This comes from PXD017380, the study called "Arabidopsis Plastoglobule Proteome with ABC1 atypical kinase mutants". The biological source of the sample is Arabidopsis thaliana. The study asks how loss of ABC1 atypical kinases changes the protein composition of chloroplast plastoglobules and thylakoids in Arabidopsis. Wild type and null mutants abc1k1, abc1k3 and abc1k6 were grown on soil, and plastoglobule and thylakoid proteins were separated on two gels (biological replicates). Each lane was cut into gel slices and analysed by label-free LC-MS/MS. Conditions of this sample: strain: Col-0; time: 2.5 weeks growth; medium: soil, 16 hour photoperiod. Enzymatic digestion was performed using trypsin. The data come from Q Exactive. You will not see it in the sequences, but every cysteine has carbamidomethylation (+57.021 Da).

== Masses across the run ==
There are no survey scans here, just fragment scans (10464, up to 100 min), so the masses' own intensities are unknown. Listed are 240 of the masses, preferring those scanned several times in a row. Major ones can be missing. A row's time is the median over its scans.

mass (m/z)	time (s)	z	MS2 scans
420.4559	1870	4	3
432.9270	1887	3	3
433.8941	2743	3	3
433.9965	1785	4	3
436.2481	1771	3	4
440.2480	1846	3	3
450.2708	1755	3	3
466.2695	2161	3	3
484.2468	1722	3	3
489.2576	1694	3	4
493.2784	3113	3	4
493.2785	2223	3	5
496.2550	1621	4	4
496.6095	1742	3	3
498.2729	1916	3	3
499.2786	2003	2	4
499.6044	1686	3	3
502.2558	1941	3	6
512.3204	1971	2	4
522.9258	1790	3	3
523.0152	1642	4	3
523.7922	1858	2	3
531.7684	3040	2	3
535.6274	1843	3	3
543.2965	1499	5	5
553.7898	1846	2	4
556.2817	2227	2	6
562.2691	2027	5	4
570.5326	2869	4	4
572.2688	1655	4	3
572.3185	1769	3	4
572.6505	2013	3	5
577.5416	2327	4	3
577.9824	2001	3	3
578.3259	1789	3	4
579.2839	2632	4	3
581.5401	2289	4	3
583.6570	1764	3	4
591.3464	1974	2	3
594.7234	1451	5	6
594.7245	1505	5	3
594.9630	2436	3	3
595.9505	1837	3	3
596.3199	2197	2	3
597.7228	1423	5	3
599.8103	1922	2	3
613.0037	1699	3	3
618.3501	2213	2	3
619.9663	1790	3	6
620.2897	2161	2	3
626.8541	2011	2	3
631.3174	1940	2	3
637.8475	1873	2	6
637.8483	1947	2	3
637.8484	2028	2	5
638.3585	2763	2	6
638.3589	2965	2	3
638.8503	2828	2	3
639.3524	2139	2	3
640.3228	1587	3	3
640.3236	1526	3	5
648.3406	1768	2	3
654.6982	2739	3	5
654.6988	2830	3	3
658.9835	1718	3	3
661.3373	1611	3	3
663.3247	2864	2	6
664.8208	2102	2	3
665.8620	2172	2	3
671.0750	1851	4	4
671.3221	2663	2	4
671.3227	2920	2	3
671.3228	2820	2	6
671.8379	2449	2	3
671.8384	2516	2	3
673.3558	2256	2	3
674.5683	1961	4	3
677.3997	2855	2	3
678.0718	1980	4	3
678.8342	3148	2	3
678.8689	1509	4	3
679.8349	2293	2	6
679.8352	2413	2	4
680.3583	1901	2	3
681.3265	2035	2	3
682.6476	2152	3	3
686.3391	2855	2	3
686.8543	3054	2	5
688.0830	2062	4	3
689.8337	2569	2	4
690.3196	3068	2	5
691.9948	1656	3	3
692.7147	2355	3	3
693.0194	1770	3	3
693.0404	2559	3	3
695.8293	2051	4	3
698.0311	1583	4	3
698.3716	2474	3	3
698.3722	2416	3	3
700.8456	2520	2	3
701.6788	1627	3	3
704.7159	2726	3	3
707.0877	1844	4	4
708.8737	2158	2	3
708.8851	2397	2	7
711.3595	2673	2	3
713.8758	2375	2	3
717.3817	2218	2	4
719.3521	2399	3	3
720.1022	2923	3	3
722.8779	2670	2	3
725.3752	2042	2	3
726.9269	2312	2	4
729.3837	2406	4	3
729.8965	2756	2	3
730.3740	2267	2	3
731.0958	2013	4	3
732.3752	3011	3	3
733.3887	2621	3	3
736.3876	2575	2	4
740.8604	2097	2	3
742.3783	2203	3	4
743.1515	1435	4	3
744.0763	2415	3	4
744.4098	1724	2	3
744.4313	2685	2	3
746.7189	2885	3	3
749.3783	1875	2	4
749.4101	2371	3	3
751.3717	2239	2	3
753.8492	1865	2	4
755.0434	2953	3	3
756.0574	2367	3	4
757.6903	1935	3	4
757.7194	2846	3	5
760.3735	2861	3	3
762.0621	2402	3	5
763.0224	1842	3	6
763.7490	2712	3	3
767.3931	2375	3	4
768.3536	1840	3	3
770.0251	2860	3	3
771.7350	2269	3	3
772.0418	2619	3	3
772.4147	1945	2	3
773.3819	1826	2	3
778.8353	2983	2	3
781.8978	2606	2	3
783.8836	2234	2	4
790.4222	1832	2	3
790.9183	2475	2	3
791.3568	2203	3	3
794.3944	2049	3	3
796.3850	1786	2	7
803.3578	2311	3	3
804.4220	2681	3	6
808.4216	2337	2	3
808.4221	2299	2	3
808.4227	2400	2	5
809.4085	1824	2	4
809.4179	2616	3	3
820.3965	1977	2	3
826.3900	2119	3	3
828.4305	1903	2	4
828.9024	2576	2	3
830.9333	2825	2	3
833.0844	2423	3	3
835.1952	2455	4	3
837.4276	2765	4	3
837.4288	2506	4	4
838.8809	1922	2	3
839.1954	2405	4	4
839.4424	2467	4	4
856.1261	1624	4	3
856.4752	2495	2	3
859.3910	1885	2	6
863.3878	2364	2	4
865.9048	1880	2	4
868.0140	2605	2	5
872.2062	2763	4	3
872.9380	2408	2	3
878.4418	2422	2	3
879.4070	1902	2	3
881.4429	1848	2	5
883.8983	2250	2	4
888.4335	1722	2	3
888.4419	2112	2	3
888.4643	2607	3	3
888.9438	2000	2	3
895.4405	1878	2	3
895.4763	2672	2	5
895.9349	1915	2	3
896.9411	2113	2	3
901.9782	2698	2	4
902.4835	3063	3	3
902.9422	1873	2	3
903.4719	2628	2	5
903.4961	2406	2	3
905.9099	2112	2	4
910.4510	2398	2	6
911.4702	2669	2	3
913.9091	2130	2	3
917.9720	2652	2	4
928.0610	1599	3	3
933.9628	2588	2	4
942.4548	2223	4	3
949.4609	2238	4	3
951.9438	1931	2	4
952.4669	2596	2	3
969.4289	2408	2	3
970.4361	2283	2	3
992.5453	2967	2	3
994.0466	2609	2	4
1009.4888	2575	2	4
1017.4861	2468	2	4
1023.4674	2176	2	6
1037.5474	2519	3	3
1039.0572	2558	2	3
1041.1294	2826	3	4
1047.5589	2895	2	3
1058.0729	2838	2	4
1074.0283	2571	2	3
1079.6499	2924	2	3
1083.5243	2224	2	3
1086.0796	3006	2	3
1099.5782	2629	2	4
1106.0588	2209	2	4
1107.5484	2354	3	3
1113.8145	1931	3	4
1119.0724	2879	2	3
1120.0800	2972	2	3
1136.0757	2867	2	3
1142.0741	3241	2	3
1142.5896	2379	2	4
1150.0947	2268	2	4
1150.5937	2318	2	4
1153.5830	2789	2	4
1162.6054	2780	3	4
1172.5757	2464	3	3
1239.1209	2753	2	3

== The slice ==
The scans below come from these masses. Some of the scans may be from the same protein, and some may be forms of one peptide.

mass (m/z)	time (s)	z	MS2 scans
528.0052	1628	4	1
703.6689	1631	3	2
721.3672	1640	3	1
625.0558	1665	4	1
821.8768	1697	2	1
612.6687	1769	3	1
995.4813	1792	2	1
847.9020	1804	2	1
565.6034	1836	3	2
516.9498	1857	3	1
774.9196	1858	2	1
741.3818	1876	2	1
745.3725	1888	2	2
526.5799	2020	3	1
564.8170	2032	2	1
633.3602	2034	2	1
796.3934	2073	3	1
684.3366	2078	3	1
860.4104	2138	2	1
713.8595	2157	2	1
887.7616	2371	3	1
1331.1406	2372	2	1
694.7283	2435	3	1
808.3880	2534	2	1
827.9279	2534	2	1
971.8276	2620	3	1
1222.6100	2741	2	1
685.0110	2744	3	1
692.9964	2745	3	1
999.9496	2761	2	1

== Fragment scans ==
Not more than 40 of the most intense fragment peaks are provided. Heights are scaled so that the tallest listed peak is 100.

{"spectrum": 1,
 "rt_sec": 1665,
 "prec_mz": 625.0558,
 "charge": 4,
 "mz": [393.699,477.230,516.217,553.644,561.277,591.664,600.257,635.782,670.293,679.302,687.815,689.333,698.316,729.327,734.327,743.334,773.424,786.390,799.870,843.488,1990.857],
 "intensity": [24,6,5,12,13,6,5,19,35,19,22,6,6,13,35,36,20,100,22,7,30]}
Ion assignments: 561.277 (y4), 689.333 (y5 +Q), 786.390 (y6 +P), 393.699 (y6^2+), 600.257 (b11^2+), 635.782 (b12^2+ +A), 679.302 (b13^2+ +S), 743.334 (b14^2+ +Q), 799.870 (b15^2+ +L), 670.293 (b6-H2O), 734.327 (b14-H2O^2+)
Rank 1: KTDDVEAHTSDASQLIPQHNYK 90%

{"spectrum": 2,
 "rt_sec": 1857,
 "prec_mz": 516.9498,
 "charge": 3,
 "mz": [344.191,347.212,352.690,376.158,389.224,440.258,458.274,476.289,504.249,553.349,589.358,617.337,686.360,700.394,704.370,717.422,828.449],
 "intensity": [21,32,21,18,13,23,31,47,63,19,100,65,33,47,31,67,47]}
Ion assignments: 589.358 (y5), 717.422 (y6 +Q), 389.224 (b3 +KLM(ox)), 504.249 (b4 +D), 617.337 (b5 +I), 704.370 (b6 +S), 352.690 (b6^2+), 700.394 (y6-NH3), 828.449 (y7-NH3), 686.360 (b6-H2O), 376.158 (internal LM(ox)D)
Rank 1: KLM(ox)DISQQLETVK 99%

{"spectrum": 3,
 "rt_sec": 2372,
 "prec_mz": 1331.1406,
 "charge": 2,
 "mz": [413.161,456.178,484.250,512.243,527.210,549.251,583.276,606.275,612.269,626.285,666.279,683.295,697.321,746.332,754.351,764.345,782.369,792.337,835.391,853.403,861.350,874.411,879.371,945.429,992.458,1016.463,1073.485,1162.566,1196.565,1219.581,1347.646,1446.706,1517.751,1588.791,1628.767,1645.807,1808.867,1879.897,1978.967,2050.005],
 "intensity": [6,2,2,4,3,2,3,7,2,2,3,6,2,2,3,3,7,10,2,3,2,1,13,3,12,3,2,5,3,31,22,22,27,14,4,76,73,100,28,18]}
Ion assignments: 549.251 (y5), 606.275 (y6 +G), 792.337 (y8 +GE), 879.371 (y9 +S), 992.458 (y10 +L), 1162.566 (y12 +GI), 1219.581 (y13 +G), 1347.646 (y14 +Q), 1446.706 (y15 +V), 1517.751 (y16 +A), 1588.791 (y17 +A), 1645.807 (y18 +G), 1808.867 (y19 +Y), 1879.897 (y20 +A), 1978.967 (y21 +V), 2050.005 (y22 +A), 612.269 (b6), 683.295 (b7 +A), 782.369 (b8 +V), 853.403 (b9 +A), 1016.463 (b10 +Y), 1073.485 (b11 +G), 861.350 (y9-H2O), 1628.767 (y18-NH3), 666.279 (b7-NH3), 764.345 (b8-H2O), 835.391 (b9-H2O), 583.276 (internal PDEAVA)
Rank 1: GVNPDEAVAYGAAVQGGILSGEGGDETK 99%

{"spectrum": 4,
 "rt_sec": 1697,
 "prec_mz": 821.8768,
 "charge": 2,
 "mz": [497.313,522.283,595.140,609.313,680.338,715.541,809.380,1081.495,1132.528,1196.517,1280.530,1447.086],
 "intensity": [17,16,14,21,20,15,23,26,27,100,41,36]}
Ion assignments: 680.338 (y6), 809.380 (y7 +E), 1081.495 (y10 +SNA), 1196.517 (y11 +D), 1132.528 (y11-CH4SO)
Rank 1: LSVM(ox)DSNAEASSM(ox)IR 90%

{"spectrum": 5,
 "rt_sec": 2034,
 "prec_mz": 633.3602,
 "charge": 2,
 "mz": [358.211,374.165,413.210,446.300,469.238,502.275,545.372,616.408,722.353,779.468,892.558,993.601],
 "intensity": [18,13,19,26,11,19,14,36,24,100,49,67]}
Ion assignments: 446.300 (y4), 545.372 (y5 +V), 616.408 (y6 +A), 779.468 (y7 +Y), 892.558 (y8 +L), 993.601 (y9 +T), 374.165 (b4), 469.238 (b5-H2O)
Rank 1: SGQTLYAVSVIK 99%

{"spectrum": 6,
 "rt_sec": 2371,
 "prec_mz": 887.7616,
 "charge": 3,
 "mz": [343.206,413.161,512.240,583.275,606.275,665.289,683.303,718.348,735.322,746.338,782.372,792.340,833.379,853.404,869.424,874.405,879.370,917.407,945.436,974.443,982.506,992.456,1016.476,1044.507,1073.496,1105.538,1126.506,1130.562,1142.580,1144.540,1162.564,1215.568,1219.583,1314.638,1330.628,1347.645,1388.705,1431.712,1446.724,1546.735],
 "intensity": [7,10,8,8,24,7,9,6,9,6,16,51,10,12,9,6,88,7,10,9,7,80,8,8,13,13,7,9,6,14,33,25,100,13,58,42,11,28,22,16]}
Same neutral mass as scan 3, in a different charge state and at about the same time. The peaks in common include that scan's y6, y8, y9, y10, y12, y13, y14 and y15.
Ion assignments: 606.275 (y6), 735.322 (y7 +E), 792.340 (y8 +G), 879.370 (y9 +S), 992.456 (y10 +L), 1105.538 (y11 +I), 1162.564 (y12 +G), 1219.583 (y13 +G), 1347.645 (y14 +Q), 1446.724 (y15 +V), 683.303 (b7), 782.372 (b8 +V), 853.404 (b9 +A), 1016.476 (b10 +Y), 1073.496 (b11 +G), 1144.540 (b12 +A), 1215.568 (b13 +A), 1314.638 (b14 +V), 974.443 (y10-H2O), 1330.628 (y14-NH3), 665.289 (b7-H2O), 512.240 (internal PDEAV), 583.275 (internal PDEAVA)
Rank 1: GVNPDEAVAYGAAVQGGILSGEGGDETK 99%

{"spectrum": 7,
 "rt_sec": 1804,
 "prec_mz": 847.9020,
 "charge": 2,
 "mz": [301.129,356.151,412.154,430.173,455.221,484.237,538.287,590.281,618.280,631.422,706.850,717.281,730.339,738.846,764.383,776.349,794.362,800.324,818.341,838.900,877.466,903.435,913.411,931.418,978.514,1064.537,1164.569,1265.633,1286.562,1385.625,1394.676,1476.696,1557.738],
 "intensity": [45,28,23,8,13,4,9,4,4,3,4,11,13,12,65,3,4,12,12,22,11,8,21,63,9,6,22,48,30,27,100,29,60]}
Ion assignments: 538.287 (y4), 764.383 (y6 +PE), 877.466 (y7 +L), 978.514 (y8 +T), 1164.569 (y10 +GE), 1265.633 (y11 +T), 1394.676 (y12 +E), 1557.738 (y13 +Y), 301.129 (b2 +HY), 430.173 (b3 +E), 717.281 (b6 +TGE), 818.341 (b7 +T), 931.418 (b8 +L), 1286.562 (b11 +PEE), 1385.625 (b12 +V), 412.154 (b3-H2O), 800.324 (b7-H2O), 913.411 (b8-H2O), 838.900 (p-H2O^2+), 618.280 (internal PEEVY)
Rank 1: HYETGETLPEEVYK 99%

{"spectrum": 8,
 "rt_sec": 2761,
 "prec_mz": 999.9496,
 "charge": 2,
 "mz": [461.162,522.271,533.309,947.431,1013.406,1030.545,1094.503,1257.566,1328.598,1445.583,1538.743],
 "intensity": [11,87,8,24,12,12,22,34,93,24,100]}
Ion assignments: 522.271 (y4), 947.431 (y7 +YFD), 1094.503 (y8 +F), 1257.566 (y9 +Y), 1328.598 (y10 +A), 1538.743 (y12 +PI), 461.162 (b5)
Rank 1: DSSGNPIAYFYFDPYSR 90%

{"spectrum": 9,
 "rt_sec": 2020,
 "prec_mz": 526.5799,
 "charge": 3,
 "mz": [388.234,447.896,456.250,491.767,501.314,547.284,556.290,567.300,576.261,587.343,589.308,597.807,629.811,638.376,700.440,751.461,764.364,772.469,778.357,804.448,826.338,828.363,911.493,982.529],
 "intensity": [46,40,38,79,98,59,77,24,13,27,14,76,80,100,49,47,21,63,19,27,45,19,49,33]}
Ion assignments: 388.234 (y3 +VNR), 501.314 (y4 +L), 638.376 (y5 +H), 751.461 (y6 +L), 911.493 (y7 +C), 456.250 (y7^2+), 982.529 (y8 +A), 491.767 (y8^2+), 556.290 (y9^2+ +E), 629.811 (y10^2+ +M(ox)), 547.284 (y9-H2O^2+), 597.807 (y10-CH4SO^2+)
Rank 1: DGFM(ox)EACLHLVNR 99%

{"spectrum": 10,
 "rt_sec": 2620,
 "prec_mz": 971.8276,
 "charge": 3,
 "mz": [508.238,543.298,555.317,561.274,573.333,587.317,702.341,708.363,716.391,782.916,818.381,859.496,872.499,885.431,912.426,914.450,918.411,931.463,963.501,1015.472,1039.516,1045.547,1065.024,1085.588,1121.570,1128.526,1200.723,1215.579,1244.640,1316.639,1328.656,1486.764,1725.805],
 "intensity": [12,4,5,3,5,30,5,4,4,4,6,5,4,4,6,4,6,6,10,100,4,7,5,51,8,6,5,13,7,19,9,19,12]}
Ion assignments: 587.317 (y5), 702.341 (y6 +D), 918.411 (y8 +SE), 1015.472 (y9 +P), 508.238 (y9^2+), 1215.579 (y11 +SL), 1316.639 (y12 +T), 1486.764 (y14 +GI), 1065.024 (y20^2+), 573.333 (b6), 914.450 (b9 +PDE), 1328.656 (b13), 555.317 (b6-H2O)
Rank 1: ATLSSLPDEVVDTVGITSLPSEDPVSER 90%

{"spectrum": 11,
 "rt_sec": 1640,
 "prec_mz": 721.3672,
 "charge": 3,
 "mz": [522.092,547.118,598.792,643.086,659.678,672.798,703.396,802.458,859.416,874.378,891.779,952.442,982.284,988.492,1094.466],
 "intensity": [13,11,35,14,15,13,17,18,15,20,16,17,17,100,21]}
Ion assignments: 703.396 (y6), 802.458 (y7 +V), 988.492 (y17^2+), 859.416 (b8)
Rank 1: SVAEQTKDEDKEVLQSDIK 60%

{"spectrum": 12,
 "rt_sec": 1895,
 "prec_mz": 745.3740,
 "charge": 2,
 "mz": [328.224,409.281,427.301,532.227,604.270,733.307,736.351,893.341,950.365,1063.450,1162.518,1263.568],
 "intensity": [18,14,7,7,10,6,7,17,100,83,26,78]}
Ion assignments: 604.270 (y5), 733.307 (y6 +E), 893.341 (y7 +C), 950.365 (y8 +G), 1063.450 (y9 +I), 532.227 (y9^2+), 1162.518 (y10 +V), 1263.568 (y11 +T), 328.224 (b3 +IIT), 409.281 (b4-H2O)
Rank 1: IITVIGCEGENER 99%

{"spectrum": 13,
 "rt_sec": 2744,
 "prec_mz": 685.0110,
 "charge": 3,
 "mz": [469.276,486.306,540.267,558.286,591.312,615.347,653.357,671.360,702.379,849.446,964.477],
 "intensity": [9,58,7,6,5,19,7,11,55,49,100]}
Ion assignments: 486.306 (y4), 615.347 (y5 +E), 702.379 (y6 +S), 849.446 (y7 +F), 964.477 (y8 +D), 558.286 (b5), 671.360 (b6 +L), 469.276 (y4-NH3), 540.267 (b5-H2O), 653.357 (b6-H2O)
Rank 1: VEIESLFDGVDFSEPLTR 90%

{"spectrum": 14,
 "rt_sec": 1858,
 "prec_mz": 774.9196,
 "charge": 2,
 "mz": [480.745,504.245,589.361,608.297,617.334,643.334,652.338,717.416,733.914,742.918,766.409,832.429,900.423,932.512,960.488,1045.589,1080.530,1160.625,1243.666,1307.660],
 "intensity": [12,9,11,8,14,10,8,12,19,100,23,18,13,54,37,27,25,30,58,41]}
Same neutral mass as scan 2, at another charge and at about the same time. Recurring here: that scan's b4, b5, y5 and y6.
Ion assignments: 589.361 (y5), 717.416 (y6 +Q), 932.512 (y8 +SQ), 1045.589 (y9 +I), 1160.625 (y10 +D), 1307.660 (y11 +M(ox)), 504.245 (b4), 617.334 (b5 +I), 832.429 (b7 +SQ), 960.488 (b8 +Q), 480.745 (b8^2+), 652.338 (b11^2+ +LET), 1243.666 (y11-CH4SO), 643.334 (b11-H2O^2+), 766.409 (p-NH3^2+)
Rank 1: KLM(ox)DISQQLETVK 99%

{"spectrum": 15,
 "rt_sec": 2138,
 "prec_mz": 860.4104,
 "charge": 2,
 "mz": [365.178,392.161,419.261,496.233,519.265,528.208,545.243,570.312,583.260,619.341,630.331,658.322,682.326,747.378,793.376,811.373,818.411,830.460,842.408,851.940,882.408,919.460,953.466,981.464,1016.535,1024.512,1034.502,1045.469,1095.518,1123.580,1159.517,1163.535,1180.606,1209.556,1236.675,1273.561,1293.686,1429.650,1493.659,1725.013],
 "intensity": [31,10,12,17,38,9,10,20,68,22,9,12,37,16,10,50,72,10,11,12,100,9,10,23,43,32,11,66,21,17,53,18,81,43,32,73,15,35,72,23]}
Ion assignments: 496.233 (y4), 583.260 (y5 +S), 682.326 (y6 +V), 811.373 (y7 +E), 882.408 (y8 +A), 1045.469 (y9 +Y), 1159.517 (y10 +N), 1273.561 (y11 +N), 1493.659 (y13 +GY), 519.265 (y5-CH4SO), 747.378 (y7-CH4SO), 818.411 (y8-CH4SO), 1095.518 (y10-CH4SO), 1209.556 (y11-CH4SO), 1429.650 (y13-CH4SO), 658.322 (b6-NH3), 392.161 (internal YNN)
Rank 1: LLGYNNYAEVSMAM(ox)K 60%; else LLGYNNYAEVSM(ox)AMK 40%
Localization is not certain.

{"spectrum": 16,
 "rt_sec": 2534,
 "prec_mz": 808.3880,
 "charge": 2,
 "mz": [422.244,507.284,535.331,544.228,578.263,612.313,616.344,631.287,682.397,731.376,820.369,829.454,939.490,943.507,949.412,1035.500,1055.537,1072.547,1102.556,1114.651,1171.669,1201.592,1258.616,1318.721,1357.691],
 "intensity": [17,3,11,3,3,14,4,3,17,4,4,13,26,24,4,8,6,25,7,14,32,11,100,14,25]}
Ion assignments: 422.244 (y4), 535.331 (y5 +L), 682.397 (y6 +F), 829.454 (y7 +F), 943.507 (y8 +N), 1072.547 (y9 +E), 1201.592 (y10 +E), 1258.616 (y11 +G), 1357.691 (y12 +V), 544.228 (b5), 1055.537 (y9-NH3)
Rank 1: EEVGEENFFLFGAK 99%

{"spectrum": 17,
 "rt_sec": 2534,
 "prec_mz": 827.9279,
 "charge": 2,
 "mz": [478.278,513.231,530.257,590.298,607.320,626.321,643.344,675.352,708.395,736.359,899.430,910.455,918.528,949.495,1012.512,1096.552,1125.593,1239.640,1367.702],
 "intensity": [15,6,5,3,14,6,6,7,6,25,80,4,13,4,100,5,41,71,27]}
Ion assignments: 478.278 (y4), 607.320 (y5 +E), 736.359 (y6 +E), 899.430 (y7 +Y), 1012.512 (y8 +L), 1125.593 (y9 +L), 1239.640 (y10 +N), 1367.702 (y11 +Q), 530.257 (b5), 643.344 (b6 +L), 590.298 (y5-NH3), 675.352 (y11-H2O^2+), 513.231 (b5-NH3), 626.321 (b6-NH3)
Rank 1: SSLQNLLYEEGVFR 99%

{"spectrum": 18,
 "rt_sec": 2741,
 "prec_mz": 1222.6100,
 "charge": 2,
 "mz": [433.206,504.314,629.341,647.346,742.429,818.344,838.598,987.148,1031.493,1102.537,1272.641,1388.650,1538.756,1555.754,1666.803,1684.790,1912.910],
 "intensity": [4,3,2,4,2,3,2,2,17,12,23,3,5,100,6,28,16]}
Ion assignments: 1031.493 (y8), 1102.537 (y9 +A), 1272.641 (y11 +GL), 1555.754 (y14 +PAD), 1684.790 (y15 +E), 1912.910 (y17 +DI), 647.346 (b6), 818.344 (y6-NH3), 1666.803 (y15-H2O), 629.341 (b6-H2O)
Rank 1: TLFGIDIEPADGLAPVW(diox)NNDVR 35%

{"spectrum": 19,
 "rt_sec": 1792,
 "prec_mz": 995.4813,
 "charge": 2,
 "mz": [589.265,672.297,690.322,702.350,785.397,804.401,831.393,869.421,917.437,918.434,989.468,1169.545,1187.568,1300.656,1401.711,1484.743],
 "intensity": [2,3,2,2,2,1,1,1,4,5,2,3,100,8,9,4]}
Ion assignments: 702.350 (y6), 831.393 (y7 +E), 918.434 (y8 +S), 989.468 (y9 +A), 1187.568 (y11 +PT), 1300.656 (y12 +I), 1401.711 (y13 +T), 589.265 (b5), 690.322 (b6 +T), 1169.545 (y11-H2O), 1484.743 (y14-CH4SO), 672.297 (b6-H2O), 785.397 (b7-H2O)
Rank 1: ALQEM(ox)TIPTASEAQEQAR 90%

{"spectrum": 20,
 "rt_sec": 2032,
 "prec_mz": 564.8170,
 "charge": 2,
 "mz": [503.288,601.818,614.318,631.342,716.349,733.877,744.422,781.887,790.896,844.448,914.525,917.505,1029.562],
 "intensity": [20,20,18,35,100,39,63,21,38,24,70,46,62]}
Ion assignments: 503.288 (y4), 631.342 (y5 +Q), 744.422 (y6 +I), 914.525 (y8 +GL), 1029.562 (y9 +D), 614.318 (y5-NH3)
Rank 1: VDGLIQNLEK 99%

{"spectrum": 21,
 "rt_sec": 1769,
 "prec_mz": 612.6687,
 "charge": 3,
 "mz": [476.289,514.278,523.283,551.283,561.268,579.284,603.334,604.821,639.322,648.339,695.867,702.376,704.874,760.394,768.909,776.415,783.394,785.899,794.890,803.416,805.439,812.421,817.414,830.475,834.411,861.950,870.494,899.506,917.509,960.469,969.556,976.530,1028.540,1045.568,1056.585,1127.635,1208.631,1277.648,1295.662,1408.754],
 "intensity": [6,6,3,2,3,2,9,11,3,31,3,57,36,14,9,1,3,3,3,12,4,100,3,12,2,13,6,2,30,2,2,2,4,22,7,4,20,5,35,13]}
Ion assignments: 476.289 (y4), 702.376 (y6 +PE), 830.475 (y7 +K), 917.509 (y8 +S), 1045.568 (y9 +Q), 523.283 (y9^2+), 1208.631 (y10 +Y), 604.821 (y10^2+), 1295.662 (y11 +S), 648.339 (y11^2+), 1408.754 (y12 +L), 704.874 (y12^2+), 768.909 (y13^2+ +Q), 812.421 (y14^2+ +S), 861.950 (y15^2+ +V), 899.506 (y8-H2O), 1028.540 (y9-NH3), 514.278 (y9-H2O^2+), 1277.648 (y11-H2O), 639.322 (y11-H2O^2+), 695.867 (y12-H2O^2+), 760.394 (y13-NH3^2+), 803.416 (y14-H2O^2+)
Rank 1: LVSQLSYQSKPESLTR 99%

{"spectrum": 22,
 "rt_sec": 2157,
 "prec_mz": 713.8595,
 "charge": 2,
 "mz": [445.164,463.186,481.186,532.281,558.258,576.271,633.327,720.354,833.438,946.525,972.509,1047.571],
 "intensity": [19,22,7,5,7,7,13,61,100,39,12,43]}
Ion assignments: 532.281 (y4), 633.327 (y5 +T), 720.354 (y6 +S), 833.438 (y7 +L), 946.525 (y8 +I), 1047.571 (y9 +T), 481.186 (b4), 463.186 (b4-H2O), 576.271 (b5-H2O)
Rank 1: ESYTILSTVEER 99%

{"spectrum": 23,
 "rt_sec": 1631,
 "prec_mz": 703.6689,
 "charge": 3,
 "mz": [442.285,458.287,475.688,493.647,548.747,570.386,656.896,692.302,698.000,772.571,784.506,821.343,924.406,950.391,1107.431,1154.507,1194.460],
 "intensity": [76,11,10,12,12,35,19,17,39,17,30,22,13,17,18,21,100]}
Ion assignments: 442.285 (y4), 784.506 (y7 +TIK), 692.302 (b5), 821.343 (b6 +E), 950.391 (b7 +E), 1194.460 (b9 +ED), 698.000 (p-NH3^3+)
Rank 1: YRENEEEEDMTIKPAVR 90%

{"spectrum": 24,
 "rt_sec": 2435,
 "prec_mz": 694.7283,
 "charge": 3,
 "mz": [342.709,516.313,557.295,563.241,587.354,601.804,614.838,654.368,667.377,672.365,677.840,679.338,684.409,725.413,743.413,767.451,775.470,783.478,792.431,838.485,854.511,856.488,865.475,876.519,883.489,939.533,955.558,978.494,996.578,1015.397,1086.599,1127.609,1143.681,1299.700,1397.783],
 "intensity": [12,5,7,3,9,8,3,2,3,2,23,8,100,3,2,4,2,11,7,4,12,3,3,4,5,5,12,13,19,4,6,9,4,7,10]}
Ion assignments: 516.313 (y4), 587.354 (y5 +A), 684.409 (y6 +P), 342.709 (y6^2+), 783.478 (y7 +V), 854.511 (y8 +A), 955.558 (y9 +T), 1086.599 (y10 +M), 1397.783 (y13 +PTI), 557.295 (b6), 883.489 (b9 +KPT), 996.578 (b10 +I), 1127.609 (b11 +M), 614.838 (b12^2+ +T), 1299.700 (b13 +A), 667.377 (b7-H2O), 865.475 (b9-H2O)
Rank 1: GDVTALKPTIMTAVPAILDR 99%

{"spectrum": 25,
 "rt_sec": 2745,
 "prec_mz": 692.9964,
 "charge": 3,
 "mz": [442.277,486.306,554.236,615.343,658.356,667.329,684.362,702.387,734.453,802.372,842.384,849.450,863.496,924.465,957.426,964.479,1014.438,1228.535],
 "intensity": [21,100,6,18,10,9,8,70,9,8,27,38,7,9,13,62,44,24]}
Ion assignments: 486.306 (y4), 615.343 (y5 +E), 702.387 (y6 +S), 849.450 (y7 +F), 964.479 (y8 +D), 842.384 (b7), 957.426 (b8 +D), 1014.438 (b9 +G), 1228.535 (b11 +VD), 684.362 (y6-H2O)
Rank 1: VEIESLFDGVDFSEPLTR plus an aluminium ion in place of three protons (+23.958 Da), site not determined 40%

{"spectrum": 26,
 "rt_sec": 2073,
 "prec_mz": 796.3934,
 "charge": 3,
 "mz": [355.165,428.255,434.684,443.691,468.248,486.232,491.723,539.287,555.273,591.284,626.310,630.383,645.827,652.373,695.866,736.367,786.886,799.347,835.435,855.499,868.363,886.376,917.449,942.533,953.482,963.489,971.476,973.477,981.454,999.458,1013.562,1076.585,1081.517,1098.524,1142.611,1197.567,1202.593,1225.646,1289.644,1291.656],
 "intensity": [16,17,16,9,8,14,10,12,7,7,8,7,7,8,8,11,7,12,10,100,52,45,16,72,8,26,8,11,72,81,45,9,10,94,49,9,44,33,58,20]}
Ion assignments: 630.383 (y6), 855.499 (y8 +PQ), 428.255 (y8^2+), 942.533 (y9 +S), 1013.562 (y10 +A), 1142.611 (y11 +E), 1289.644 (y12 +M(ox)), 799.347 (b7), 886.376 (b8 +S), 443.691 (b8^2+), 999.458 (b9 +L), 1098.524 (b10 +V), 1225.646 (y12-CH4SO), 868.363 (b8-H2O), 434.684 (b8-H2O^2+), 981.454 (b9-H2O), 491.723 (b9-NH3^2+), 1081.517 (b10-NH3), 355.165 (internal PQE), 468.248 (internal PQEL), 539.287 (internal PQELA), 652.373 (internal PQELAL)
Rank 1: M(ox)LHNGTESLVM(ox)EASPQELALGK 90%

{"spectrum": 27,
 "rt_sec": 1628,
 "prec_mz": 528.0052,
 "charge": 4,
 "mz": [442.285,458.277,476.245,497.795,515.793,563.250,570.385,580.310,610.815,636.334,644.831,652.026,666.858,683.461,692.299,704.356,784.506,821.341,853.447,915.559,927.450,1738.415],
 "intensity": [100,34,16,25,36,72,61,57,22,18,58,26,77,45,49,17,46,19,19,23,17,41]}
The same neutral mass as scan 23, in a different charge state and at about the same time. Recurring here: scan 23's b5, b6, y4 and y7.
Ion assignments: 442.285 (y4), 683.461 (y6 +IK), 784.506 (y7 +T), 915.559 (y8 +M), 458.277 (y8^2+), 515.793 (y9^2+ +D), 580.310 (y10^2+ +E), 644.831 (y11^2+ +E), 563.250 (b4), 692.299 (b5 +E), 821.341 (b6 +E)
Rank 1: YRENEEEEDMTIKPAVR 99%

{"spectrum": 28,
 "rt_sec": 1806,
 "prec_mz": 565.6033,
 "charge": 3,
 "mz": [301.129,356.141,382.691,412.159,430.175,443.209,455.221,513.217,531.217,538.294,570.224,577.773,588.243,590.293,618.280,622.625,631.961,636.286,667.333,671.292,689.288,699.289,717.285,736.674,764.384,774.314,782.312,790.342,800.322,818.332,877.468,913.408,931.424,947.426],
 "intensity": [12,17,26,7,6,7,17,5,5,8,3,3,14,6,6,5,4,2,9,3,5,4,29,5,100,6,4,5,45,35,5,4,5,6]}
Same neutral mass as scan 7, in a different charge state and at about the same time. The peaks in common include scan 7's b2, b3, b6, b7, b8, y4, y6 and y7.
Ion assignments: 538.294 (y4), 667.333 (y5 +E), 764.384 (y6 +P), 382.691 (y6^2+), 877.468 (y7 +L), 301.129 (b2 +HY), 430.175 (b3 +E), 531.217 (b4 +T), 588.243 (b5 +G), 717.285 (b6 +E), 818.332 (b7 +T), 931.424 (b8 +L), 412.159 (b3-H2O), 513.217 (b4-H2O), 570.224 (b5-H2O), 800.322 (b7-H2O), 913.408 (b8-H2O), 689.288 (a6), 790.342 (a7), 618.280 (internal PEEVY)
Rank 1: HYETGETLPEEVYK 99%

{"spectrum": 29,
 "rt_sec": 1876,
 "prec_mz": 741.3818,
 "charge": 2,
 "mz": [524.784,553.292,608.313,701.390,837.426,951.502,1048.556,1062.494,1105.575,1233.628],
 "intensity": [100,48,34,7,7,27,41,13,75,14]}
Ion assignments: 701.390 (y6), 951.502 (y8 +PH(ox)), 1048.556 (y9 +P), 524.784 (y9^2+), 1105.575 (y10 +G), 553.292 (y10^2+), 1233.628 (y11 +Q), 837.426 (y7-NH3), 608.313 (y11-H2O^2+), 1062.494 (b10-NH3)
Rank 1: TFQGPPH(ox)GIQVER 25%; else TFQGPP(ox)HGIQVER 10%
Localization is not certain.

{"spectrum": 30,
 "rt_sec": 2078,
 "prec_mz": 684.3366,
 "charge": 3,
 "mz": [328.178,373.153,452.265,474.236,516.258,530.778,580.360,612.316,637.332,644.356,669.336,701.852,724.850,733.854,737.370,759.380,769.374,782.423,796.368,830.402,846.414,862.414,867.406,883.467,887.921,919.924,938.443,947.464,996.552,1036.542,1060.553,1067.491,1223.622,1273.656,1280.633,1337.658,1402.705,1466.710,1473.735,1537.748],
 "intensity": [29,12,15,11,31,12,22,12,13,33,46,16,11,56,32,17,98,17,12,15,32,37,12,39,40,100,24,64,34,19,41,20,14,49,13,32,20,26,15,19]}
Ion assignments: 516.258 (y4), 644.356 (y5 +K), 759.380 (y6 +D), 846.414 (y7 +S), 947.464 (y8 +T), 474.236 (y8^2+), 1060.553 (y9 +L), 530.778 (y9^2+), 1223.622 (y10 +Y), 612.316 (y10^2+), 1280.633 (y11 +G), 1337.658 (y12 +G), 669.336 (y12^2+), 1466.710 (y13 +E), 733.854 (y13^2+), 1537.748 (y14 +A), 769.374 (y14^2+), 862.414 (y15^2+ +W), 919.924 (y16^2+ +D), 452.265 (y4-CH4SO), 580.360 (y5-CH4SO), 782.423 (y7-CH4SO), 883.467 (y8-CH4SO), 996.552 (y9-CH4SO), 1273.656 (y12-CH4SO), 637.332 (y12-CH4SO^2+), 1402.705 (y13-CH4SO), 701.852 (y13-CH4SO^2+), 724.850 (y13-H2O^2+), 1473.735 (y14-CH4SO), 737.370 (y14-CH4SO^2+), 373.153 (internal DWA)
Rank 1: LVDWAEGGYLTSDKPM(ox)PR 99%

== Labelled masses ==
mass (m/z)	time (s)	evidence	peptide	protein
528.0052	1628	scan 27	YRENEEEEDMTIKPAVR	DIN10
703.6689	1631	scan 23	YRENEEEEDMTIKPAVR	DIN10
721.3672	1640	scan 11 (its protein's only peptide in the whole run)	SVAEQTKDEDKEVLQSDIK (uncertain)	hypothetical protein (A0A7G2EVP2), if the peptide is right (rests on one peptide)
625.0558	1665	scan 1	KTDDVEAHTSDASQLIPQHNYK	hypothetical protein (A0A7G2ESW9)
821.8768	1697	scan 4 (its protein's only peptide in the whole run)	LSVM(ox)DSNAEASSM(ox)IR	NUP93A (rests on one peptide)
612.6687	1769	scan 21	LVSQLSYQSKPESLTR	HCF152
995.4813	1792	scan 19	ALQEM(ox)TIPTASEAQEQAR	LETM1
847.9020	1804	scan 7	HYETGETLPEEVYK	OOP
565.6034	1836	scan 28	HYETGETLPEEVYK	OOP
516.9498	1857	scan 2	KLM(ox)DISQQLETVK	LACS9
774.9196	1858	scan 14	KLM(ox)DISQQLETVK	LACS9
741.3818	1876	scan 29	TFQGPPH(ox)GIQVER (only a guess)	rbcL, if the peptide is right
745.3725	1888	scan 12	IITVIGCEGENER	MURE
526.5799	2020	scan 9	DGFM(ox)EACLHLVNR	At1g71810
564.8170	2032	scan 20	VDGLIQNLEK	LETM1
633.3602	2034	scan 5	SGQTLYAVSVIK	HCF152
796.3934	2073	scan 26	M(ox)LHNGTESLVM(ox)EASPQELALGK	MURE
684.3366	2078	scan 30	LVDWAEGGYLTSDKPM(ox)PR	LACS9
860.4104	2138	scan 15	LLGYNNYAEVSMAM(ox)K (site uncertain)	OOP
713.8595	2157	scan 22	ESYTILSTVEER	ndhU
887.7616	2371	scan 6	GVNPDEAVAYGAAVQGGILSGEGGDETK	BIP1 (or a close relative)
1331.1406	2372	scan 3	GVNPDEAVAYGAAVQGGILSGEGGDETK	BIP1 (or a close relative)
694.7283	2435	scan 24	GDVTALKPTIMTAVPAILDR	LACS9
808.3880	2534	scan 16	EEVGEENFFLFGAK	PHS1
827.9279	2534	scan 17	SSLQNLLYEEGVFR	At1g71810
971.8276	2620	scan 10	ATLSSLPDEVVDTVGITSLPSEDPVSER	LETM1
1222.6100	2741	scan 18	TLFGIDIEPADGLAPVW(diox)NNDVR (only a guess)	OOP, if the peptide is right
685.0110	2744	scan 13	VEIESLFDGVDFSEPLTR	BIP1 (or a close relative)
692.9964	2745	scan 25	VEIESLFDGVDFSEPLTR with an aluminium ion in place of three protons (+23.958 Da); the site is not settled (only a guess)	BIP1 (or a close relative), if the peptide is right
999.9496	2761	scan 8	DSSGNPIAYFYFDPYSR	OOP

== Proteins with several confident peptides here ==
- Scans 2, 14, 24 and 30: 3 peptides of Long chain acyl-CoA synthetase 9, chloroplastic (LACS9, Q9CAP8). These scans cover residues 191-203, 336-355 and 480-497 of its 691 residues.
- Scans 3, 6 and 13: 2 peptides of Heat shock 70 kDa protein BIP1 (BIP1, Q9LKR3). These scans cover residues 313-330 and 393-420 of its 669 residues. Each could also come from a close relative. Scan 25 may belong here too.
- Scans 5 and 21: 2 peptides of Pentatricopeptide repeat-containing protein At3g09650, chloroplastic (HCF152, Q9SF38). These scans cover residues 119-134 and 166-177 of its 778 residues.
- Scans 7, 8, 15 and 28: 3 peptides of Organellar oligopeptidase A, chloroplastic/mitochondrial (OOP, Q94AM1). These scans cover residues 368-382, 496-512 and 623-636 of its 791 residues. Scan 18 may belong here too.
- Scans 9 and 17: 2 peptides of Uncharacterized aarF domain-containing protein kinase At1g71810, chloroplastic (At1g71810, Q94BU1). These scans cover residues 374-386 and 498-511 of its 692 residues.
- Scans 10, 19 and 20: 3 peptides of Mitochondrial proton/calcium exchanger protein (LETM1, F4J9G6). These scans cover residues 488-515, 554-571 and 661-670 of its 760 residues.
- Scans 12 and 26: 2 peptides of UDP-N-acetylmuramoyl-L-alanyl-D-glutamate--2,6-diaminopimelate ligase MurE homolog, chloroplastic (MURE, F4I3P9). These scans cover residues 410-431 and 618-630 of its 772 residues.